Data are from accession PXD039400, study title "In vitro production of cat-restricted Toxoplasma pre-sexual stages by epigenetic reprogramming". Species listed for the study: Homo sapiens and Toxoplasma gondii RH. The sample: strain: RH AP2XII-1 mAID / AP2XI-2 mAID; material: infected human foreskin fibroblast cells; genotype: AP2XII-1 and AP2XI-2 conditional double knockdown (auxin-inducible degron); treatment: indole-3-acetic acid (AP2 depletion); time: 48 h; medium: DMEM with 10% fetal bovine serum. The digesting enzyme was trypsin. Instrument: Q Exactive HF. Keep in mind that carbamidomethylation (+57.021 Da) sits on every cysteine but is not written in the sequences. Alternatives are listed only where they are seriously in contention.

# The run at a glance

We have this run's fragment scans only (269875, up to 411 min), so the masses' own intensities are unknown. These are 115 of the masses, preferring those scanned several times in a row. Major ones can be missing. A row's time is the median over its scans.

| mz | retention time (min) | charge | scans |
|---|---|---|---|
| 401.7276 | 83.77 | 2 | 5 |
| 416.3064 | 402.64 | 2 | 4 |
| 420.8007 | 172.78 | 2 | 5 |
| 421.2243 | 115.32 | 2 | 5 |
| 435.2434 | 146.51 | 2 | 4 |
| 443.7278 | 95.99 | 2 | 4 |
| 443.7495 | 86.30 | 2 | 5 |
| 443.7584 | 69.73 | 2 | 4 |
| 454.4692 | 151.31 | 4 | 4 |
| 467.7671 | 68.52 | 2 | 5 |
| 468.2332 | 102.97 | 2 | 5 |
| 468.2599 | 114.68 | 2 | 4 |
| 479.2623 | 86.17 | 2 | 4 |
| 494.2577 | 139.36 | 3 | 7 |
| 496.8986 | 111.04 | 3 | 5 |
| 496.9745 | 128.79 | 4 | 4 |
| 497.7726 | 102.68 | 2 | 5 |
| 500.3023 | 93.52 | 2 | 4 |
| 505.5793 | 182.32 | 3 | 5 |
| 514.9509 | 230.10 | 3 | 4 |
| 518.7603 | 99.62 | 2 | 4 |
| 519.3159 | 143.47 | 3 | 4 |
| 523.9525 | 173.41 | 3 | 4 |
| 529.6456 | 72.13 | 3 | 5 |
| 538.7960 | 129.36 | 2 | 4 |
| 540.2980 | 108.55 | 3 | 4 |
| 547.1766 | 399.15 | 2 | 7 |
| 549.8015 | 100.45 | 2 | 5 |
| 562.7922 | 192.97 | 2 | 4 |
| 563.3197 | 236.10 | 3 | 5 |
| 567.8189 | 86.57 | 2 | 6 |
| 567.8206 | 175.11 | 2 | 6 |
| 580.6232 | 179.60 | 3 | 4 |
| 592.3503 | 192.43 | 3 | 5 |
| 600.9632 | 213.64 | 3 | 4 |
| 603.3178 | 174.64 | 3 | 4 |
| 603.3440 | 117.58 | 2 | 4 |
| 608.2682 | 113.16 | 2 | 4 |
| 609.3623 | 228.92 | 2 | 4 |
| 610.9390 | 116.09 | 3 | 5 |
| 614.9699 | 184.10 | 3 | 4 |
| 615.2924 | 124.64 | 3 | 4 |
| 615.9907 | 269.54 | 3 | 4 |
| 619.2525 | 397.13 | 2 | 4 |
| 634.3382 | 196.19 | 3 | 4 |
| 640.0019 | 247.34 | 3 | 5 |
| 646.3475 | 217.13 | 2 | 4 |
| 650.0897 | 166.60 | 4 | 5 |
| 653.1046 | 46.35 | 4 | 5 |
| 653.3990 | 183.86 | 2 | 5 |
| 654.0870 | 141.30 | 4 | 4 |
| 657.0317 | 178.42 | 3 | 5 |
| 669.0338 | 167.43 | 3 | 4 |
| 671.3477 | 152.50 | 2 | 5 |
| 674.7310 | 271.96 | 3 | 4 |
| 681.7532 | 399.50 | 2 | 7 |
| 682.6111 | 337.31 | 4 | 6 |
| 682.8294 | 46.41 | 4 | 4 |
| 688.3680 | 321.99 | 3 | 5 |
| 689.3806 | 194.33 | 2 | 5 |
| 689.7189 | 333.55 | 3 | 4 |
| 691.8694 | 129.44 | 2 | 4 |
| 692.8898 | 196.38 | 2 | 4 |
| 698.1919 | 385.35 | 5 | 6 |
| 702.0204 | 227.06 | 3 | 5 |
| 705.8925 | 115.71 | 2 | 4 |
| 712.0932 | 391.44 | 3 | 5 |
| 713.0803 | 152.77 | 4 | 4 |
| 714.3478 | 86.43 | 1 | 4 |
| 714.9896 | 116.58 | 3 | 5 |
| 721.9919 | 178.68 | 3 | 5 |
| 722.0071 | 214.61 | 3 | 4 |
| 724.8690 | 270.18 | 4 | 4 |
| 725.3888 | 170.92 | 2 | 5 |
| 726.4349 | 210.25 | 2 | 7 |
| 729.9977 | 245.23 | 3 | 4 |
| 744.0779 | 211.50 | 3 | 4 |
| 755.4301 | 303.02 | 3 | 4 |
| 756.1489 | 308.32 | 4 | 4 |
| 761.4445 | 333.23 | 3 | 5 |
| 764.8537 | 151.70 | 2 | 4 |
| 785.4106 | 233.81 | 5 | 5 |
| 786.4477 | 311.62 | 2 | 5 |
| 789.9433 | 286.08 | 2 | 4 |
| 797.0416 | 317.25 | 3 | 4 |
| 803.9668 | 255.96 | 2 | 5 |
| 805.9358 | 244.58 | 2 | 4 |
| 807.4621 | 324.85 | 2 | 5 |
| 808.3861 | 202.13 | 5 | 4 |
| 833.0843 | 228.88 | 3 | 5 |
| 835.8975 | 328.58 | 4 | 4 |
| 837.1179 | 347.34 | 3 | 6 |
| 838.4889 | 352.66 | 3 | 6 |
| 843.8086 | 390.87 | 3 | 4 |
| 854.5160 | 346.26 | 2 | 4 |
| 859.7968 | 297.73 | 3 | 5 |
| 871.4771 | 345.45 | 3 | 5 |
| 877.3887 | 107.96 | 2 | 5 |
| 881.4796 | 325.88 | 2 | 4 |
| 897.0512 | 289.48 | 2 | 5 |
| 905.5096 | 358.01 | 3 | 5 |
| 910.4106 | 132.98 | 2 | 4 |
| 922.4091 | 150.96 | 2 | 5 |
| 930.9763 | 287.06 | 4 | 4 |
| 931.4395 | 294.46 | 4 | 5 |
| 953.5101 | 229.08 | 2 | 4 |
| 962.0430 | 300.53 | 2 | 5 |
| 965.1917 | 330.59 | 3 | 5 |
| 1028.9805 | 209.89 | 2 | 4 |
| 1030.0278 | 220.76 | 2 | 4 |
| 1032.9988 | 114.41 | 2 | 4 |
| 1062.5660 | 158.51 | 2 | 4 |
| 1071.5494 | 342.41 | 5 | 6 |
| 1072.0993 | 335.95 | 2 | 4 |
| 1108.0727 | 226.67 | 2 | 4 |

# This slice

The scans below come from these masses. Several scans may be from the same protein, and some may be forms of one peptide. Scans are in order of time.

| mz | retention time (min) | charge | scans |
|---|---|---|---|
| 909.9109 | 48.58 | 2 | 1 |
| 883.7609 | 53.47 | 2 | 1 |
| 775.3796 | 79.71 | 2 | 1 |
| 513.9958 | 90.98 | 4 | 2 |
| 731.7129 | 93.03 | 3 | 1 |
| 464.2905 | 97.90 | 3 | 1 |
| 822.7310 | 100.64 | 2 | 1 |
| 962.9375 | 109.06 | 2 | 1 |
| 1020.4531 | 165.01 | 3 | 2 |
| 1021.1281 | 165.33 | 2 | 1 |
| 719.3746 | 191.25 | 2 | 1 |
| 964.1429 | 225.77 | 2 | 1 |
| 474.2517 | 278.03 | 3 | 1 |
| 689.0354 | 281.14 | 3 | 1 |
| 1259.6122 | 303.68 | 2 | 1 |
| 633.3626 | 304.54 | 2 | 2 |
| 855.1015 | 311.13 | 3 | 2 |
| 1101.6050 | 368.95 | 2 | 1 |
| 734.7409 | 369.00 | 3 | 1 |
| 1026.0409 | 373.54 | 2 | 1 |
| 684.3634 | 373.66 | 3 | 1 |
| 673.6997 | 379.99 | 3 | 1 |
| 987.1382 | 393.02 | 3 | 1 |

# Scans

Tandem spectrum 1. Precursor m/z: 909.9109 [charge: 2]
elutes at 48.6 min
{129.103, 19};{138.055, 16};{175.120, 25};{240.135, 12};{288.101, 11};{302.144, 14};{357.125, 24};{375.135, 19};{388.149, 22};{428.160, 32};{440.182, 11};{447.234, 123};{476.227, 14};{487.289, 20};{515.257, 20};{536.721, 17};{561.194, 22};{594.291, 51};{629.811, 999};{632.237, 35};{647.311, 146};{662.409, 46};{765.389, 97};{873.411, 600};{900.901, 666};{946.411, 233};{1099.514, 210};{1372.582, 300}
Shortlist:
1. (ac)-MNSADAASRPEAEGASGR (prob. 0.99)
Protein: Transmembrane protein (TGVEG_262980, A0A125YGR7, Toxoplasma gondii)
Assignments: 175.12: y1+, 447.23: y5+, 647.31: y7+, 873.41: y9+, 515.26: y10++, 594.29: y12++, 629.81: y13++, 288.10: b2+, 375.14: b3+, 561.19: b5+, 632.24: b6+, 946.41: b9+, 1372.58: b13+, 302.14: y3-NH3+, 1099.51: y11-NH3+, 357.13: b3-H2O+, 428.16: b4-H2O+, 900.90: p-H2O++, 388.15: internal-NSAD

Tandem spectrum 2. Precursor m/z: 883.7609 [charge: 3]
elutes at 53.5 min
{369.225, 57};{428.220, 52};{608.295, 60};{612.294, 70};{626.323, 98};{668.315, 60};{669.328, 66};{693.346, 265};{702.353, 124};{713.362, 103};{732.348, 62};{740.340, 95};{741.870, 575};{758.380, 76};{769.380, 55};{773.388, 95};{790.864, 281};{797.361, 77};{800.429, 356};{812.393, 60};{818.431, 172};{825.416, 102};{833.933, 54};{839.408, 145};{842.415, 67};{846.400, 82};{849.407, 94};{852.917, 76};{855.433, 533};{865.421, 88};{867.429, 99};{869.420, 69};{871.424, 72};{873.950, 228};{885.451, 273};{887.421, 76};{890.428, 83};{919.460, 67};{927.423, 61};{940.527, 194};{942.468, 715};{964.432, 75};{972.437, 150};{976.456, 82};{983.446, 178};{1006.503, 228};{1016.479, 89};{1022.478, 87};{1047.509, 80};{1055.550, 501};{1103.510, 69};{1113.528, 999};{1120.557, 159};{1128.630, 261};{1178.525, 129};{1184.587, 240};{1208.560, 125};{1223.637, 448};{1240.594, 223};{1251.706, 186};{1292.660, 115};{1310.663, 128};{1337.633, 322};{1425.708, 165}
Shortlist:
1. LPAQETVEKDEPAQPENAGDVANAR (prob. 0.90)
2. SGVTGESLHDPQQQEISPQETPQR selected as M+1 (prob. 0.05)
More than one sequence is compatible with the scan.
Protein: Kelch repeat-containing protein (BN1205_081380, V4ZEI6, Toxoplasma gondii)
Assignments (top candidate): 702.35: y7+, 773.39: y8+, 887.42: y9+, 1016.48: y10+, 1113.53: y11+, 1240.59: b11+, 1337.63: b12+, 669.33: b12++, 869.42: y9-H2O+, 1047.51: y20-NH3++, 612.29: b11-NH3++

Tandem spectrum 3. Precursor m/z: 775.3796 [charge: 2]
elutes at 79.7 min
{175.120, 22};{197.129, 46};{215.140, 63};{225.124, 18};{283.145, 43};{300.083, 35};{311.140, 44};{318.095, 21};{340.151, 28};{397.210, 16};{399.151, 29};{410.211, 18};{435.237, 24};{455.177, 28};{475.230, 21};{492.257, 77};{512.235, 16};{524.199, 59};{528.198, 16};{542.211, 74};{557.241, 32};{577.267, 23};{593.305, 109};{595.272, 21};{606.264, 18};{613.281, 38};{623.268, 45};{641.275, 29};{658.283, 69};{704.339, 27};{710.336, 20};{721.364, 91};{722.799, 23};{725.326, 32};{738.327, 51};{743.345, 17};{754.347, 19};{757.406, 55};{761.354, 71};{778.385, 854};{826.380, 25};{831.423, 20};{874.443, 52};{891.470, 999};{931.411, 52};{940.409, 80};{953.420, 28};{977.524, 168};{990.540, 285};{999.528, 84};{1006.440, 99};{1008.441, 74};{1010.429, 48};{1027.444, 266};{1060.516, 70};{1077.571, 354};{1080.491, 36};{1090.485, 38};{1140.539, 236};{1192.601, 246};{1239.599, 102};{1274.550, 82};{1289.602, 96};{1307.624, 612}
Shortlist:
1. EIDDSVLGQTGPYR (prob. 0.99)
Protein: Mitochondrial import inner membrane translocase subunit TIM44 (TIMM44, O43615, Homo sapiens)
Assignments: 175.12: y1+, 435.24: y3+, 492.26: y4+, 593.31: y5+, 721.36: y6+, 778.39: y7+, 891.47: y8+, 990.54: y9+, 1077.57: y10+, 1192.60: y11+, 1307.62: y12+, 475.23: y4-NH3+, 704.34: y6-NH3+, 761.35: y7-NH3+, 874.44: y8-NH3+, 225.12: b2-H2O+, 340.15: b3-H2O+, 455.18: b4-H2O+, 542.21: b5-H2O+, 641.28: b6-H2O+, 215.14: a2+, 300.08: internal-DDS-H2O, 318.10: internal-DDS

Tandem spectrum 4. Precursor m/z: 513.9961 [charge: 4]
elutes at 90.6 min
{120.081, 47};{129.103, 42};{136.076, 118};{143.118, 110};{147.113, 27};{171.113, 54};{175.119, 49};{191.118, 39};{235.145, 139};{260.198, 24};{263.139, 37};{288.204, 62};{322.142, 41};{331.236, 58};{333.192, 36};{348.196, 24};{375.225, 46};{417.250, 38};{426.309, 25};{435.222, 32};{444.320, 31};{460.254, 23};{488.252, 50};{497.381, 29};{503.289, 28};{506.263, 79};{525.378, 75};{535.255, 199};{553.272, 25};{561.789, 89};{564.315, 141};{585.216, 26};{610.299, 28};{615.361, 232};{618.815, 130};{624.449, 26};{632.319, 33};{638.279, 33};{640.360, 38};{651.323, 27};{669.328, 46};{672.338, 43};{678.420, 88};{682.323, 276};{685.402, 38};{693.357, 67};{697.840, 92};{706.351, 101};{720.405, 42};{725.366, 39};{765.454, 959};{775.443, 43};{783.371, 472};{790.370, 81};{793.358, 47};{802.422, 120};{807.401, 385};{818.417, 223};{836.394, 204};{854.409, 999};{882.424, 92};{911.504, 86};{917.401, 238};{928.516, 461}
Shortlist:
1. KSPCGEGTNTWDRFELR (prob. 0.90)
Protein: 40s ribosomal protein S20, putative (BN1205_053570, B6KQG9, Toxoplasma gondii)
Assignments: 175.12: y1+, 288.20: y2+, 417.25: y3+, 564.32: y4+, 720.41: y5+, 561.79: y8++, 618.82: y9++, 669.33: y10++, 697.84: y11++, 818.42: y6-NH3+, 553.27: y8-NH3++, 610.30: y9-NH3++, 120.08: imm. F
Probable co-eluting peptide: GLATFCLDK (2+, m/z 512.76): 147.11: y1+, 171.11: b2+, 375.23: y3+, 535.26: y4+, 682.32: y5+, 783.37: y6+, 854.41: y7+

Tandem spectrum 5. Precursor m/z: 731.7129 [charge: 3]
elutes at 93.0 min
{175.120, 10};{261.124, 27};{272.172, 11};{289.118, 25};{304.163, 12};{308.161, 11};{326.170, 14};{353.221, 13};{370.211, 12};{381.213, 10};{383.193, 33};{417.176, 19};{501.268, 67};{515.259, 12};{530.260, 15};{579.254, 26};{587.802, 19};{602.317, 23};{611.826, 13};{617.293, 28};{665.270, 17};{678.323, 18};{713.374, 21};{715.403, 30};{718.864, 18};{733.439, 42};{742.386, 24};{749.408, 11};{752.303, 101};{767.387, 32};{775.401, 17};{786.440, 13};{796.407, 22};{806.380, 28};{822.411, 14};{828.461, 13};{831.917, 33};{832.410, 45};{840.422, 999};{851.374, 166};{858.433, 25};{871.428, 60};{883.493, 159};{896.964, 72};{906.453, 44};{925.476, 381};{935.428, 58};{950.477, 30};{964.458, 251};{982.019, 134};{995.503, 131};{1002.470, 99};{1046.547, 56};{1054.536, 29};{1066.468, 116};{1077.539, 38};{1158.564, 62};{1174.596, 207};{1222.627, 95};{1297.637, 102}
Shortlist:
1. ETLGLPERPGVGEQLSPEER (prob. 0.99)
Protein: Transmembrane protein (TGVEG_262980, A0A125YGR7, Toxoplasma gondii)
Assignments: 175.12: y1+, 304.16: y2+, 530.26: y4+, 617.29: y5+, 858.43: y7+, 1297.64: y12+, 840.42: y15++, 896.96: y16++, 925.48: y17++, 982.02: y18++, 718.86: y13-NH3++, 831.92: y15-NH3++, 326.17: b3-H2O+, 383.19: b4-H2O+

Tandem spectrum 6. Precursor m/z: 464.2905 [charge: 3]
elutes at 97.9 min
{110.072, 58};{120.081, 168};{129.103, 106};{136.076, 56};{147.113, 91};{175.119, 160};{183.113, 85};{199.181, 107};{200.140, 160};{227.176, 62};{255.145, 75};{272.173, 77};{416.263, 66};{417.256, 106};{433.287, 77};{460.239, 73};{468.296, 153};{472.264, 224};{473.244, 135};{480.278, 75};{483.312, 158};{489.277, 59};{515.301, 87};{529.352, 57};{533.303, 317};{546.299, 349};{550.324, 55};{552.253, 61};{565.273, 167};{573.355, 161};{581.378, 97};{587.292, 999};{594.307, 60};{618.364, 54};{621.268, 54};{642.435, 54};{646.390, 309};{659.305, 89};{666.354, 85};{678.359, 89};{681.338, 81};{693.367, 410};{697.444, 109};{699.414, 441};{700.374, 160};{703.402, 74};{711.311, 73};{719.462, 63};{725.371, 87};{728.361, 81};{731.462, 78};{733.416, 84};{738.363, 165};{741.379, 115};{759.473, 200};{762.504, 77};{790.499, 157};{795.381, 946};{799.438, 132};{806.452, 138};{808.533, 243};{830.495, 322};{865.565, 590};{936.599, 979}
Shortlist:
1. VVVQERVIPVPR (prob. 0.80)
2. something unlisted (prob. 0.20)
Assignments: 175.12: y1+, 272.17: y2+, 468.30: y4+, 581.38: y5+, 255.15: y2-NH3+

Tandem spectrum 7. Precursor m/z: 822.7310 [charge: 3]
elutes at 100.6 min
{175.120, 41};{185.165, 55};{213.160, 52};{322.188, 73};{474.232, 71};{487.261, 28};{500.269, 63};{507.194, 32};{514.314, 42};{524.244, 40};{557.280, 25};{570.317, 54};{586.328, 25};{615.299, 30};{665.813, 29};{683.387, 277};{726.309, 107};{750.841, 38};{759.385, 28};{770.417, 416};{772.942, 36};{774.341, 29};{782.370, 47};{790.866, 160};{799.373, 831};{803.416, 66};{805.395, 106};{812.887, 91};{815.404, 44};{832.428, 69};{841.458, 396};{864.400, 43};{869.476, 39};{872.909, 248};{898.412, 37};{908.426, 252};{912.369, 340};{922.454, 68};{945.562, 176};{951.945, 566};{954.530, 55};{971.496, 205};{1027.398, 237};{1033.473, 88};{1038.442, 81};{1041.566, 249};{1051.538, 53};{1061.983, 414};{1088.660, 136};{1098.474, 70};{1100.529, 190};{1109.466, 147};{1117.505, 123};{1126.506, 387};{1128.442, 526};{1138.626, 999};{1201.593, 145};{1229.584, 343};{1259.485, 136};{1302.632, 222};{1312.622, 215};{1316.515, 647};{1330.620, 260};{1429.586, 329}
Shortlist:
1. VLEGYSAFPGQSDEDNVRPPMR selected as M+2 (prob. 0.99)
Protein: Transmembrane protein (TGVEG_262980, A0A125YGR7, Toxoplasma gondii)
Assignments: 175.12: y1+, 500.27: y4+, 869.48: y7+, 557.28: y9++, 750.84: y13++, 799.37: y14++, 872.91: y15++, 908.43: y16++, 951.95: y17++, 1033.47: y18++, 1061.98: y19++, 1126.51: y20++, 213.16: b2+, 790.87: y14-NH3++, 864.40: y15-NH3++, 1117.51: y20-H2O++, 185.17: a2+

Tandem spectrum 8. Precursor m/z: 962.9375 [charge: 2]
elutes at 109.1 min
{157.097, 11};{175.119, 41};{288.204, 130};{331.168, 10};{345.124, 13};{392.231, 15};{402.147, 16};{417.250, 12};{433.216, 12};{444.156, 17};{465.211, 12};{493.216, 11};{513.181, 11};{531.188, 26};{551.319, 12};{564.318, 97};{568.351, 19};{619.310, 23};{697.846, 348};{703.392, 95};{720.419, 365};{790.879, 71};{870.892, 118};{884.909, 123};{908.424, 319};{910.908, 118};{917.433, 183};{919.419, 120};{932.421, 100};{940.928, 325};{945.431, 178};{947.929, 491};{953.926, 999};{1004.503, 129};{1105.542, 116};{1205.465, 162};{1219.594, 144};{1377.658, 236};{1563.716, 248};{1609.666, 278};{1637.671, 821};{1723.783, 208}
Relative to scan 4, the neutral mass is about 128.09 Da lighter. The peaks in common include that scan's y1+, y2+, y3+, y4+, y5+ and y11++.
Shortlist:
1. SPCGEGTNTWDRFELR (prob. 0.99)
Protein: 40s ribosomal protein S20, putative (BN1205_053570, B6KQG9, Toxoplasma gondii)
Assignments: 175.12: y1+, 288.20: y2+, 417.25: y3+, 564.32: y4+, 720.42: y5+, 697.85: y11++, 790.88: y13++, 870.89: y14++, 919.42: y15++, 345.12: b3+, 402.15: b4+, 531.19: b5+, 1205.47: b11+, 1637.67: b14+, 703.39: y5-NH3+, 1004.50: y7-NH3+, 1105.54: y8-NH3+, 1219.59: y9-NH3+, 1377.66: y11-NH3+, 1563.72: y13-NH3+, 910.91: y15-NH3++, 513.18: b5-H2O+, 157.10: a2+, 1609.67: a14+, 953.93: p-H2O++, 444.16: internal-PCGE

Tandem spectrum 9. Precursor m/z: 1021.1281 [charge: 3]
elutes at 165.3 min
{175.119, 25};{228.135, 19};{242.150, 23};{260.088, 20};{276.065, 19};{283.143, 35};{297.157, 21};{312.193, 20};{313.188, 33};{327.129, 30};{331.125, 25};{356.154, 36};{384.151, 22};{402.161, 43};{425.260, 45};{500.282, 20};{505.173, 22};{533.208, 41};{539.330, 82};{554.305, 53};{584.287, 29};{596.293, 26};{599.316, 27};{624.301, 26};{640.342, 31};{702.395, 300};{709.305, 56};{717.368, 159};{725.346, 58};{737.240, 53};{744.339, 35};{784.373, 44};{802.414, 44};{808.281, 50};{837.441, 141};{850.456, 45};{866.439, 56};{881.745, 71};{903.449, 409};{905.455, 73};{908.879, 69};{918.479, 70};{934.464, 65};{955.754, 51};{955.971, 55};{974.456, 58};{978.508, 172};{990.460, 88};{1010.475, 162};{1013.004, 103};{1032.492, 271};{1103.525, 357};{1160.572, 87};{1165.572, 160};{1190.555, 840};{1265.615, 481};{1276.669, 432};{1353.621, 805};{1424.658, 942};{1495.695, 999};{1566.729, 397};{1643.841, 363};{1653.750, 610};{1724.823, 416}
Shortlist:
1. AAVQSAACDSTSADASAAAYSAEWYEHLR selected as M+2 (prob. 0.99)
Protein: Transmembrane protein (TGVEG_262980, A0A125YGR7, Toxoplasma gondii)
Assignments: 175.12: y1+, 425.26: y3+, 554.31: y4+, 717.37: y5+, 903.45: y6+, 1032.49: y7+, 1103.53: y8+, 1190.56: y9+, 1353.62: y10+, 1424.66: y11+, 1495.70: y12+, 1566.73: y13+, 1653.75: y14+, 1724.82: y15+, 242.15: b3+, 599.32: b7+, 990.46: y18-H2O++, 228.14: internal-VQ, 276.07: internal-CD

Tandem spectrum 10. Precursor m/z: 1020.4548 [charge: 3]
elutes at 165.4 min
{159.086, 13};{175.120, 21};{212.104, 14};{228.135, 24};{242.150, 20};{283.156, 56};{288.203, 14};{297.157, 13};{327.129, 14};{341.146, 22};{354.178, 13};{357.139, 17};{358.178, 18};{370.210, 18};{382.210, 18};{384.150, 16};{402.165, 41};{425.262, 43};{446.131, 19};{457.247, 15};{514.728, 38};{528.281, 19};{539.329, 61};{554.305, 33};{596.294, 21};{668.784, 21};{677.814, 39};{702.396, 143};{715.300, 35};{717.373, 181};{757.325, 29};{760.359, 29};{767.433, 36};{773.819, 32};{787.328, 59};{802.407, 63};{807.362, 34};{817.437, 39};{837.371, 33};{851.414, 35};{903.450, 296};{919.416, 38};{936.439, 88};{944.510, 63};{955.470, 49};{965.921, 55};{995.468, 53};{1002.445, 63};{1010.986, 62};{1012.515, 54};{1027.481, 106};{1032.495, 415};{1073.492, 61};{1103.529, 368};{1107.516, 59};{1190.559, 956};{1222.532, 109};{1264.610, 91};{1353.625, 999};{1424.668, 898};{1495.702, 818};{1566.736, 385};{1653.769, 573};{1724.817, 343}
Shortlist:
1. AAVQSAACDSTSADASAAAYSAEWYEHLR (prob. 0.99)
Protein: Transmembrane protein (TGVEG_262980, A0A125YGR7, Toxoplasma gondii)
Assignments: 175.12: y1+, 288.20: y2+, 425.26: y3+, 554.31: y4+, 717.37: y5+, 903.45: y6+, 1032.50: y7+, 1103.53: y8+, 1190.56: y9+, 1353.63: y10+, 1424.67: y11+, 1495.70: y12+, 1566.74: y13+, 1653.77: y14+, 1724.82: y15+, 242.15: b3+, 370.21: b4+, 457.25: b5+, 528.28: b6+, 228.14: internal-VQ

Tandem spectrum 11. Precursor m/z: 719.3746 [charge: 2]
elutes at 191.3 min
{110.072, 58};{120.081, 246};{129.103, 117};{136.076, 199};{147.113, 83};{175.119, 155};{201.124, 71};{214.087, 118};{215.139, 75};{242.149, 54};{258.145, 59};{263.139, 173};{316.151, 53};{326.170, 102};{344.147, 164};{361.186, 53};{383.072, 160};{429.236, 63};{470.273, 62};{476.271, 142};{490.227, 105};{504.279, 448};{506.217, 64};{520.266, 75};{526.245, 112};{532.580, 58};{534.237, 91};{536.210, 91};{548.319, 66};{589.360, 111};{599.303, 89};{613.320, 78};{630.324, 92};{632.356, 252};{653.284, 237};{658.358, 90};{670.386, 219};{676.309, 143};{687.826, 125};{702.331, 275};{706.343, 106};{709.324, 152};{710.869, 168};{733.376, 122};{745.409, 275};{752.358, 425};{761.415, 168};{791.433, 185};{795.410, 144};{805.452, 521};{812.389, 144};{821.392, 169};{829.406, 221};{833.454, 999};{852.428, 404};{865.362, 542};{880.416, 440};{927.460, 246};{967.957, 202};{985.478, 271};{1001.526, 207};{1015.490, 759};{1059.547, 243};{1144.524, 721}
Shortlist:
1. TLKNRGYAQACR (prob. 0.40)
2. something unlisted (prob. 0.60)
Protein: Neural retina-specific leucine zipper protein (NRL, P54845, Homo sapiens), if the peptide is right
Assignments: 175.12: y1+, 534.24: y4+, 215.14: b2+, 670.39: b6+, 833.45: b7+, 710.87: p-NH3++, 136.08: imm. Y

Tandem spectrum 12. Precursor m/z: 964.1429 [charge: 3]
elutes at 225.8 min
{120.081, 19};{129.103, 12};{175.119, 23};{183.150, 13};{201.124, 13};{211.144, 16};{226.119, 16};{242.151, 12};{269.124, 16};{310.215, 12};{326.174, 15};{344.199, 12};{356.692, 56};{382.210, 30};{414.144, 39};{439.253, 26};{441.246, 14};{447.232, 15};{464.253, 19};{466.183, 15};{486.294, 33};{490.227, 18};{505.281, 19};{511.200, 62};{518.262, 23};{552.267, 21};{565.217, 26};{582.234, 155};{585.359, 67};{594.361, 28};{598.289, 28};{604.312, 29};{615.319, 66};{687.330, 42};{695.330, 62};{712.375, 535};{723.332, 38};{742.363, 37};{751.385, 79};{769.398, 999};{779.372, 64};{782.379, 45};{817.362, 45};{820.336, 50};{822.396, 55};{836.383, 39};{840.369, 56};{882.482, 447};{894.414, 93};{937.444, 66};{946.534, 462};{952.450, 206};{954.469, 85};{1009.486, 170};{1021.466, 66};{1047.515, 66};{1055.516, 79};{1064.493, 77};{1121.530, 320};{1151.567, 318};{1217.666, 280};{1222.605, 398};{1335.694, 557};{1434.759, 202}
Shortlist:
1. LIDDGPVGWTSSTGGFSESLLGPPASQGR selected as M+2 (prob. 0.90)
Protein: Transmembrane protein (TGVEG_262980, A0A125YGR7, Toxoplasma gondii)
Assignments: 175.12: y1+, 447.23: y4+, 615.32: y6+, 712.38: y7+, 356.69: y7++, 769.40: y8+, 882.48: y9+, 598.29: y6-NH3+, 751.39: y8-H2O+, 120.08: imm. F

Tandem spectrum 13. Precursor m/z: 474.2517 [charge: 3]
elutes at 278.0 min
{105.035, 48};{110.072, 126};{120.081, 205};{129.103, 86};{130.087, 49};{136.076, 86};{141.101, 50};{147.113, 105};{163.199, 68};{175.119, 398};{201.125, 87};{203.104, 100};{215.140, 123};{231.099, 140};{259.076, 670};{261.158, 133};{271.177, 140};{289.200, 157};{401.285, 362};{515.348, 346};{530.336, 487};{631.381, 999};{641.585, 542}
Shortlist:
1. TEMSEVLTEILR (prob. 0.90)
Protein: Mitochondrial import inner membrane translocase subunit TIM44 (TIMM44, O43615, Homo sapiens)
Assignments: 175.12: y1+, 401.29: y3+, 530.34: y4+, 631.38: y5+, 231.10: b2+, 271.18: y2-NH3+, 203.10: a2+, 215.14: internal-LT

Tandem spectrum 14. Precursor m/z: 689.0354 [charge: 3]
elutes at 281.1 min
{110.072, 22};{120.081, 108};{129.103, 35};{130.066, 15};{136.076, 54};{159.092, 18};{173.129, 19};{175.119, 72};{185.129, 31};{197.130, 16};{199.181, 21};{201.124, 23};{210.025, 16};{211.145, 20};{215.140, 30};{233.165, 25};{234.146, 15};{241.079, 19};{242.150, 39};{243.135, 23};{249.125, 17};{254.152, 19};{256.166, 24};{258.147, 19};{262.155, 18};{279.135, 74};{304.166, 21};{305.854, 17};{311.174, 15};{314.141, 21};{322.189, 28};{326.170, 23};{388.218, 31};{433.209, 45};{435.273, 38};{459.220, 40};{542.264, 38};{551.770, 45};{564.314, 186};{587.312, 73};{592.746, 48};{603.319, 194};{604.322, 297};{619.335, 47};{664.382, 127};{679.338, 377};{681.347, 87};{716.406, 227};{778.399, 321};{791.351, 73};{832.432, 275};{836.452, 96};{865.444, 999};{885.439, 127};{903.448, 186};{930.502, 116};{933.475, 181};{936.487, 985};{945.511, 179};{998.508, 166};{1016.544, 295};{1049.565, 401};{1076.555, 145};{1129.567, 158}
Shortlist:
1. LAASSKDETLLASVDELFR (prob. 0.99)
Protein: Uncharacterized protein (BN1205_007770, A0A0F7V9U0, Toxoplasma gondii)
Assignments: 175.12: y1+, 322.19: y2+, 435.27: y3+, 564.31: y4+, 679.34: y5+, 865.44: y7+, 936.49: y8+, 1049.57: y9+, 185.13: b2+, 256.17: b3+, 903.45: b9+, 885.44: b9-H2O+, 998.51: b10-H2O+, 197.13: internal-TL-H2O, 215.14: internal-TL, 243.14: internal-EL, 258.15: internal-ASV, 120.08: imm. F

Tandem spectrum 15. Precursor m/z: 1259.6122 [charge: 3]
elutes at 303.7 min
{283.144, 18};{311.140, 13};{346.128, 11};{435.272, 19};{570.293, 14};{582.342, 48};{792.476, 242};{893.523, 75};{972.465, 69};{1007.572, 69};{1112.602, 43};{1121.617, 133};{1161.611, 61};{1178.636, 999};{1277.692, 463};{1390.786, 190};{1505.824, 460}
Shortlist: not identified
Several fragments fit a peptide of similar m/z: FYTEDGNWDLVGNNTPIFFIR (2+, m/z 1259.61): 311.14: b2+, 435.27: y3+, 582.34: y4+, 792.48: y6+, 893.52: y7+, 1007.57: y8+, 1121.62: y9+, 1178.64: y10+, 1277.69: y11+, 1390.79: y12+

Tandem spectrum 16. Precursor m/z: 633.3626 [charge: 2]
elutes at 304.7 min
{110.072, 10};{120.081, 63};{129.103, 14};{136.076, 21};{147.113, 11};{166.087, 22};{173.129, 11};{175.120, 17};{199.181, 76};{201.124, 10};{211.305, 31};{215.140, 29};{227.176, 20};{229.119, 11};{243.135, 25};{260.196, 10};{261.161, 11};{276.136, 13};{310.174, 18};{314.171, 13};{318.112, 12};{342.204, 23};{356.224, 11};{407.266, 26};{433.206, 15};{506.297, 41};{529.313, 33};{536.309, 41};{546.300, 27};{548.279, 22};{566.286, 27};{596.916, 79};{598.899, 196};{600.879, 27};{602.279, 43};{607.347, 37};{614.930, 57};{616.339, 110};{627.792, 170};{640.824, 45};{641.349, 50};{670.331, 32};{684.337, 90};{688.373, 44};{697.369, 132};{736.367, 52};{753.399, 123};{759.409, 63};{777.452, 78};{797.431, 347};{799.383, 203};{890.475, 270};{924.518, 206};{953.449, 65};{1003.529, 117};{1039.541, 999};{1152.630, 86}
Shortlist:
1. IIDFGLAELFK (prob. 0.99)
Protein: non-specific serine/threonine protein kinase (BN1205_071120, V4YKE7, Toxoplasma gondii)
Assignments: 147.11: y1+, 407.27: y3+, 536.31: y4+, 607.35: y5+, 777.45: y7+, 924.52: y8+, 1039.54: y9+, 1152.63: y10+, 227.18: b2+, 342.20: b3+, 129.10: y1-H2O+, 199.18: a2+, 314.17: internal-LAE, 433.21: internal-IDFG, 120.08: imm. F

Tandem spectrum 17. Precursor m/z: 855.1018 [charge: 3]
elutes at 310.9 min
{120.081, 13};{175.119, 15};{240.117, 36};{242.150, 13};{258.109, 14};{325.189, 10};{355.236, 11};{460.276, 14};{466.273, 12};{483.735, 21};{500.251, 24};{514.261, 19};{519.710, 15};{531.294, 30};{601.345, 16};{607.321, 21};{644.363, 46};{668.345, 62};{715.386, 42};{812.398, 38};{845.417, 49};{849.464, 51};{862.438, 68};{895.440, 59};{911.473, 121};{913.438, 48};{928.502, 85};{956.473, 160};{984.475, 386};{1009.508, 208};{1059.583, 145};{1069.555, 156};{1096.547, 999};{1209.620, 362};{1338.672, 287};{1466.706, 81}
Shortlist:
1. LDRDPASGTALQEISFW(diox)LNLER (prob. 0.90)
Protein: Cytoplasmic dynein 1 heavy chain 1 (DYNC1H1, Q14204, Homo sapiens)
Assignments: 175.12: y1+, 531.29: y4+, 644.36: y5+, 862.44: y6+, 1009.51: y7+, 1096.55: y8+, 1209.62: y9+, 1338.67: y10+, 1466.71: y11+, 500.25: b4+, 668.35: b6+, 812.40: b8+, 913.44: b9+, 984.48: b10+, 514.26: y4-NH3+, 845.42: y6-NH3+, 895.44: b9-H2O+, 483.74: b10-H2O++, 242.15: internal-LQ, 258.11: internal-QE, 120.08: imm. F

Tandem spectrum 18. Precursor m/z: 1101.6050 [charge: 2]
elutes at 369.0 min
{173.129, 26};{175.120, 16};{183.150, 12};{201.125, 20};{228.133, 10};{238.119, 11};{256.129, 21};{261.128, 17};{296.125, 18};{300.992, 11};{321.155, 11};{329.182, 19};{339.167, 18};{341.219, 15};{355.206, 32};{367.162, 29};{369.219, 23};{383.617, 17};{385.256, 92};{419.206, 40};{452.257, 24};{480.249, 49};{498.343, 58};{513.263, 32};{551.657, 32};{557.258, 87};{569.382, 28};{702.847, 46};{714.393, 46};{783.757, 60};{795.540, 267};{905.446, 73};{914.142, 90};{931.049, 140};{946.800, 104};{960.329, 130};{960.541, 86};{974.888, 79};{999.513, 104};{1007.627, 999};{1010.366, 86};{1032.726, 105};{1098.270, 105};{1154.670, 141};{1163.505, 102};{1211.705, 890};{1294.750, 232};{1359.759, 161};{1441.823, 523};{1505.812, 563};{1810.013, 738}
Shortlist:
1. TVQPSALFM(ox)GFPDLLALPLR (prob. 0.99)
Protein: Uncharacterized protein (BN1205_007770, A0A0F7V9U0, Toxoplasma gondii)
Assignments: 175.12: y1+, 385.26: y3+, 498.34: y4+, 569.38: y5+, 795.54: y7+, 1007.63: y9+, 1211.71: y11+, 1505.81: y13+, 201.13: b2+, 329.18: b3+, 513.26: b5+, 1294.75: y12-CH4SO+, 1441.82: y13-CH4SO+, 173.13: a2+, 228.13: internal-VQ, 238.12: internal-PSA-H2O, 256.13: internal-PSA

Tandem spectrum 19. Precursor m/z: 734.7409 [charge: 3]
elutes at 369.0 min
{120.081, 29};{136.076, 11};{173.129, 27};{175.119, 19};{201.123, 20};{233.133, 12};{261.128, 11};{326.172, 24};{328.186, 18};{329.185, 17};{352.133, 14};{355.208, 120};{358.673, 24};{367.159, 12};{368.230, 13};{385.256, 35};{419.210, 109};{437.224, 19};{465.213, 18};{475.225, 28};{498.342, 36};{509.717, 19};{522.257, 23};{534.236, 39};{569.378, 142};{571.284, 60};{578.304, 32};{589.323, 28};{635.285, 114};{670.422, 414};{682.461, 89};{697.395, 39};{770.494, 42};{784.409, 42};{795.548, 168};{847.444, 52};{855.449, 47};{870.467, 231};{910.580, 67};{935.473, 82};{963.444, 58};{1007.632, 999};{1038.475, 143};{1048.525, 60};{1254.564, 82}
The same neutral mass as scan 18, at another charge and at about the same time. Recurring here: scan 18's b2+, b3+, y1+, y3+, y4+, y5+, y7+ and y9+.
Shortlist:
1. TVQPSALFM(ox)GFPDLLALPLR (prob. 0.99)
Protein: Uncharacterized protein (BN1205_007770, A0A0F7V9U0, Toxoplasma gondii)
Assignments: 175.12: y1+, 385.26: y3+, 498.34: y4+, 569.38: y5+, 682.46: y6+, 795.55: y7+, 910.58: y8+, 1007.63: y9+, 201.12: b2+, 329.19: b3+, 697.40: b7+, 1048.53: b10+, 368.23: y3-NH3+, 173.13: a2+, 326.17: internal-PDL, 352.13: internal-FM(ox)G, 120.08: imm. F
Probable co-eluting peptide: M(ox)IGFLCSVGGIISLVTDPM(ox)R (3+, m/z 733.37): 261.13: b2+, 419.21: y3+, 534.24: y4+, 578.30: b5+, 635.29: y5+, 1038.48: b10+

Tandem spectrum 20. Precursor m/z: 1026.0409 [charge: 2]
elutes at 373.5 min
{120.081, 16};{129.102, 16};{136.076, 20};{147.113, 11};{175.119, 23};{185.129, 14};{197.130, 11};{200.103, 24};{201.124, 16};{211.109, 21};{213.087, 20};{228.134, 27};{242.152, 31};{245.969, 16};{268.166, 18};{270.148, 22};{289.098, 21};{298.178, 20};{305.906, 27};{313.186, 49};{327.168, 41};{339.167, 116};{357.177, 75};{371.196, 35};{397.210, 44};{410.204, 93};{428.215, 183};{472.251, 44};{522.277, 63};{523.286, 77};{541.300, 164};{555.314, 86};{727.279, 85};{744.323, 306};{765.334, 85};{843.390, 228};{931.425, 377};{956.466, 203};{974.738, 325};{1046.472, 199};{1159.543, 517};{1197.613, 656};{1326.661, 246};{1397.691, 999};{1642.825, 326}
Shortlist:
1. EVQALIAEGIALVW(diox)ESYK (prob. 0.85)
2. something unlisted (prob. 0.15)
Protein: Cytoplasmic dynein 1 heavy chain 1 (DYNC1H1, Q14204, Homo sapiens)
Assignments: 147.11: y1+, 397.21: y3+, 744.32: y5+, 843.39: y6+, 956.47: y7+, 1197.61: y10+, 1326.66: y11+, 1397.69: y12+, 357.18: b3+, 428.22: b4+, 541.30: b5+, 129.10: y1-H2O+, 211.11: b2-H2O+, 339.17: b3-H2O+, 410.20: b4-H2O+, 523.29: b5-H2O+, 201.12: a2+, 185.13: internal-AL, 200.10: internal-QA, 228.13: internal-VQ, 242.15: internal-GIA, 313.19: internal-QAL, 371.20: internal-IAEG, 136.08: imm. Y

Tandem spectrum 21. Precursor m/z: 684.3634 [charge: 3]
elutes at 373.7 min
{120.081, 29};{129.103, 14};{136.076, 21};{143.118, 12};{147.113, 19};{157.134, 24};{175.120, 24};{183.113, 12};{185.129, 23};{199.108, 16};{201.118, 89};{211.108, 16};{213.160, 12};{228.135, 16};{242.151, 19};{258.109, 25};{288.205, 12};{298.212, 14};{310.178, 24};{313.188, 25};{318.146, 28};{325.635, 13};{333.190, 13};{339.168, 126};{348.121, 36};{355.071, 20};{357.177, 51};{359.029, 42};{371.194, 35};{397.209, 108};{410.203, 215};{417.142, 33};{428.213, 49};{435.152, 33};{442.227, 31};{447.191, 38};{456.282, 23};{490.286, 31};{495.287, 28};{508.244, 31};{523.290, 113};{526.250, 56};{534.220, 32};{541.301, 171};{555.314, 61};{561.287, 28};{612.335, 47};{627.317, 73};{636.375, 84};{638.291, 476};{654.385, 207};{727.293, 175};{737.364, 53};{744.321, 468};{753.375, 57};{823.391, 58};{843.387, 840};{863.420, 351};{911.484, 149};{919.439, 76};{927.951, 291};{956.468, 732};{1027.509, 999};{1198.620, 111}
The same neutral mass as scan 20, at another charge and at about the same time. Recurring here: scan 20's b3+, b4+, b5+, y1+, y3+, y5+, y6+ and y7+.
Shortlist:
1. EVQALIAEGIALVW(diox)ESYK (prob. 0.90)
Protein: Cytoplasmic dynein 1 heavy chain 1 (DYNC1H1, Q14204, Homo sapiens)
Assignments: 147.11: y1+, 310.18: y2+, 397.21: y3+, 199.11: y3++, 526.25: y4+, 744.32: y5+, 843.39: y6+, 956.47: y7+, 1027.51: y8+, 357.18: b3+, 428.21: b4+, 541.30: b5+, 654.39: b6+, 911.48: b9+, 129.10: y1-H2O+, 508.24: y4-H2O+, 727.29: y5-NH3+, 211.11: b2-H2O+, 339.17: b3-H2O+, 410.20: b4-H2O+, 523.29: b5-H2O+, 636.38: b6-H2O+, 157.13: internal-AL-CO, 185.13: internal-AL, 213.16: internal-LV, 228.14: internal-VQ, 242.15: internal-GIA, 258.11: internal-AEG, 298.21: internal-ALI, 313.19: internal-QAL, 318.15: internal-VW(diox), 348.12: internal-W(diox)E, 371.19: internal-IAEG, 417.14: internal-W(diox)ES-H2O, 435.15: internal-W(diox)ES, 447.19: internal-VW(diox)E, 534.22: internal-VW(diox)ES, 136.08: imm. Y

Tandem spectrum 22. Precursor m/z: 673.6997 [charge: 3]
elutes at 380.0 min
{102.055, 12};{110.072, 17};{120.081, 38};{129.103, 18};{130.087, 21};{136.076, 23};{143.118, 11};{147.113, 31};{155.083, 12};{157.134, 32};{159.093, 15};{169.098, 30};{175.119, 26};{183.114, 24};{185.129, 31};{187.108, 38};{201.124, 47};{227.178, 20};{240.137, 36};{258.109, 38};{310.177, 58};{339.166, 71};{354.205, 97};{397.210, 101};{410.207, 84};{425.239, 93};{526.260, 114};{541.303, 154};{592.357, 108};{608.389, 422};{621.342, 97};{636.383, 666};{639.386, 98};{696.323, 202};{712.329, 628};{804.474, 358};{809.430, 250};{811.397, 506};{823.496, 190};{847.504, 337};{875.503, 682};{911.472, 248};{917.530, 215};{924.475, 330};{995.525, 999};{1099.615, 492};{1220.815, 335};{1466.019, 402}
Against scan 20, the neutral mass is about 31.99 Da lighter. The peaks in common include that scan's b5+, y1+ and y3+. Moved by the same mass: that scan's y5+ to 712.33, y6+ to 811.40, y7+ to 924.48.
Shortlist:
1. EVQALIAEGIALVWESYK (prob. 0.99)
Protein: Cytoplasmic dynein 1 heavy chain 1 (DYNC1H1, Q14204, Homo sapiens)
Assignments: 147.11: y1+, 310.18: y2+, 397.21: y3+, 526.26: y4+, 712.33: y5+, 811.40: y6+, 924.48: y7+, 995.53: y8+, 541.30: b5+, 911.47: b9+, 129.10: y1-H2O+, 130.09: y1-NH3+, 339.17: b3-H2O+, 410.21: b4-H2O+, 636.38: b6-H2O+, 102.06: a1+, 201.12: a2+, 157.13: internal-AL-CO, 185.13: internal-AL, 227.18: internal-LI, 258.11: internal-AEG, 136.08: imm. Y, 159.09: imm. W

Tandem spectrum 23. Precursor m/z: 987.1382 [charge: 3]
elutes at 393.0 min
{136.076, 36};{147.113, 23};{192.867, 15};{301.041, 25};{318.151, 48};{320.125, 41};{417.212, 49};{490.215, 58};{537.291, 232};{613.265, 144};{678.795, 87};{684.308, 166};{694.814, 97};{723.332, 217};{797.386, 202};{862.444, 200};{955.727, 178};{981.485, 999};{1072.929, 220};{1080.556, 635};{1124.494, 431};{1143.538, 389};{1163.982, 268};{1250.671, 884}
Shortlist:
1. M(ox)PDGPVALEESYSAVM(ox)GIVSEVEQYVK (prob. 0.90)
Protein: Cytoplasmic dynein 1 heavy chain 1 (DYNC1H1, Q14204, Homo sapiens)
Assignments: 147.11: y1+, 981.49: y8+, 1080.56: y9+, 1250.67: y11+, 613.27: b6+, 684.31: b7+, 797.39: b8+, 1124.49: b11-H2O+, 318.15: internal-AVM(ox), 136.08: imm. Y

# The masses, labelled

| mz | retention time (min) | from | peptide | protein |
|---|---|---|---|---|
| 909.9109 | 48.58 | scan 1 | (ac)-MNSADAASRPEAEGASGR | Transmembrane protein (A0A125YGR7) |
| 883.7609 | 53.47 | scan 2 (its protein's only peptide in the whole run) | LPAQETVEKDEPAQPENAGDVANAR | Kelch repeat-containing protein (V4ZEI6) (rests on one peptide) |
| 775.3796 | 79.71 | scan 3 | EIDDSVLGQTGPYR | TIMM44 |
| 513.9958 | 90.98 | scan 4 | KSPCGEGTNTWDRFELR | 40s ribosomal protein S20, putative (B6KQG9) |
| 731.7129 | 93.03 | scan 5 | ETLGLPERPGVGEQLSPEER | Transmembrane protein (A0A125YGR7) |
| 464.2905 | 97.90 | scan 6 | VVVQERVIPVPR (uncertain) | - |
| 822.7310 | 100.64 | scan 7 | VLEGYSAFPGQSDEDNVRPPMR selected as M+2 | Transmembrane protein (A0A125YGR7) |
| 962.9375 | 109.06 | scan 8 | SPCGEGTNTWDRFELR | 40s ribosomal protein S20, putative (B6KQG9) |
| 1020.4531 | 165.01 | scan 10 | AAVQSAACDSTSADASAAAYSAEWYEHLR | Transmembrane protein (A0A125YGR7) |
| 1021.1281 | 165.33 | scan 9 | AAVQSAACDSTSADASAAAYSAEWYEHLR selected as M+2 | Transmembrane protein (A0A125YGR7) |
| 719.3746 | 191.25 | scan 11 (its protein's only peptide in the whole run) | TLKNRGYAQACR (only a guess) | NRL, if the peptide is right (rests on one peptide) |
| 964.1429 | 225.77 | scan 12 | LIDDGPVGWTSSTGGFSESLLGPPASQGR selected as M+2 | Transmembrane protein (A0A125YGR7) |
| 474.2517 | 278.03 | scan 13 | TEMSEVLTEILR | TIMM44 |
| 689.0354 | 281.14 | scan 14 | LAASSKDETLLASVDELFR | Uncharacterized protein (A0A0F7V9U0) |
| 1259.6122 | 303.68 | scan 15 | unknown | - |
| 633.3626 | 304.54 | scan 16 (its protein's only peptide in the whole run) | IIDFGLAELFK | non-specific serine/threonine protein kinase (V4YKE7) (rests on one peptide) |
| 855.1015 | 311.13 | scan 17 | LDRDPASGTALQEISFW(diox)LNLER | DYNC1H1 |
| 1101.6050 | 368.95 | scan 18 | TVQPSALFM(ox)GFPDLLALPLR | Uncharacterized protein (A0A0F7V9U0) |
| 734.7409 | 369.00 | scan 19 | TVQPSALFM(ox)GFPDLLALPLR | Uncharacterized protein (A0A0F7V9U0) |
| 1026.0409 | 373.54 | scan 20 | EVQALIAEGIALVW(diox)ESYK | DYNC1H1 |
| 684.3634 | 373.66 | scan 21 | EVQALIAEGIALVW(diox)ESYK | DYNC1H1 |
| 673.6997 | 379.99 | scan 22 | EVQALIAEGIALVWESYK | DYNC1H1 |
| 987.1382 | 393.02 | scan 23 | M(ox)PDGPVALEESYSAVM(ox)GIVSEVEQYVK | DYNC1H1 |

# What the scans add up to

- Scans 1, 5, 7, 9, 10 and 12: 5 peptides of Transmembrane protein (TGVEG_262980, A0A125YGR7, Toxoplasma gondii). These scans cover residues 1-18, 119-147, 156-177, 184-212 and 224-243 of its 277 residues.
- Scans 3 and 13: 2 peptides of Mitochondrial import inner membrane translocase subunit TIM44 (TIMM44, O43615, Homo sapiens). These scans cover residues 189-202 and 294-305 of its 452 residues.
- Scans 4 and 8: 2 peptides of 40s ribosomal protein S20, putative (BN1205_053570, B6KQG9, Toxoplasma gondii). These scans cover residues 181-197 of its 233 residues.
- Scans 14, 18 and 19: 2 peptides of Uncharacterized protein (BN1205_007770, A0A0F7V9U0, Toxoplasma gondii). These scans cover residues 201-220 and 767-785 of its 962 residues.
- Scans 17, 20, 21, 22 and 23: 3 peptides of Cytoplasmic dynein 1 heavy chain 1 (DYNC1H1, Q14204, Homo sapiens). These scans cover residues 262-283, 811-828 and 1026-1052 of its 4646 residues.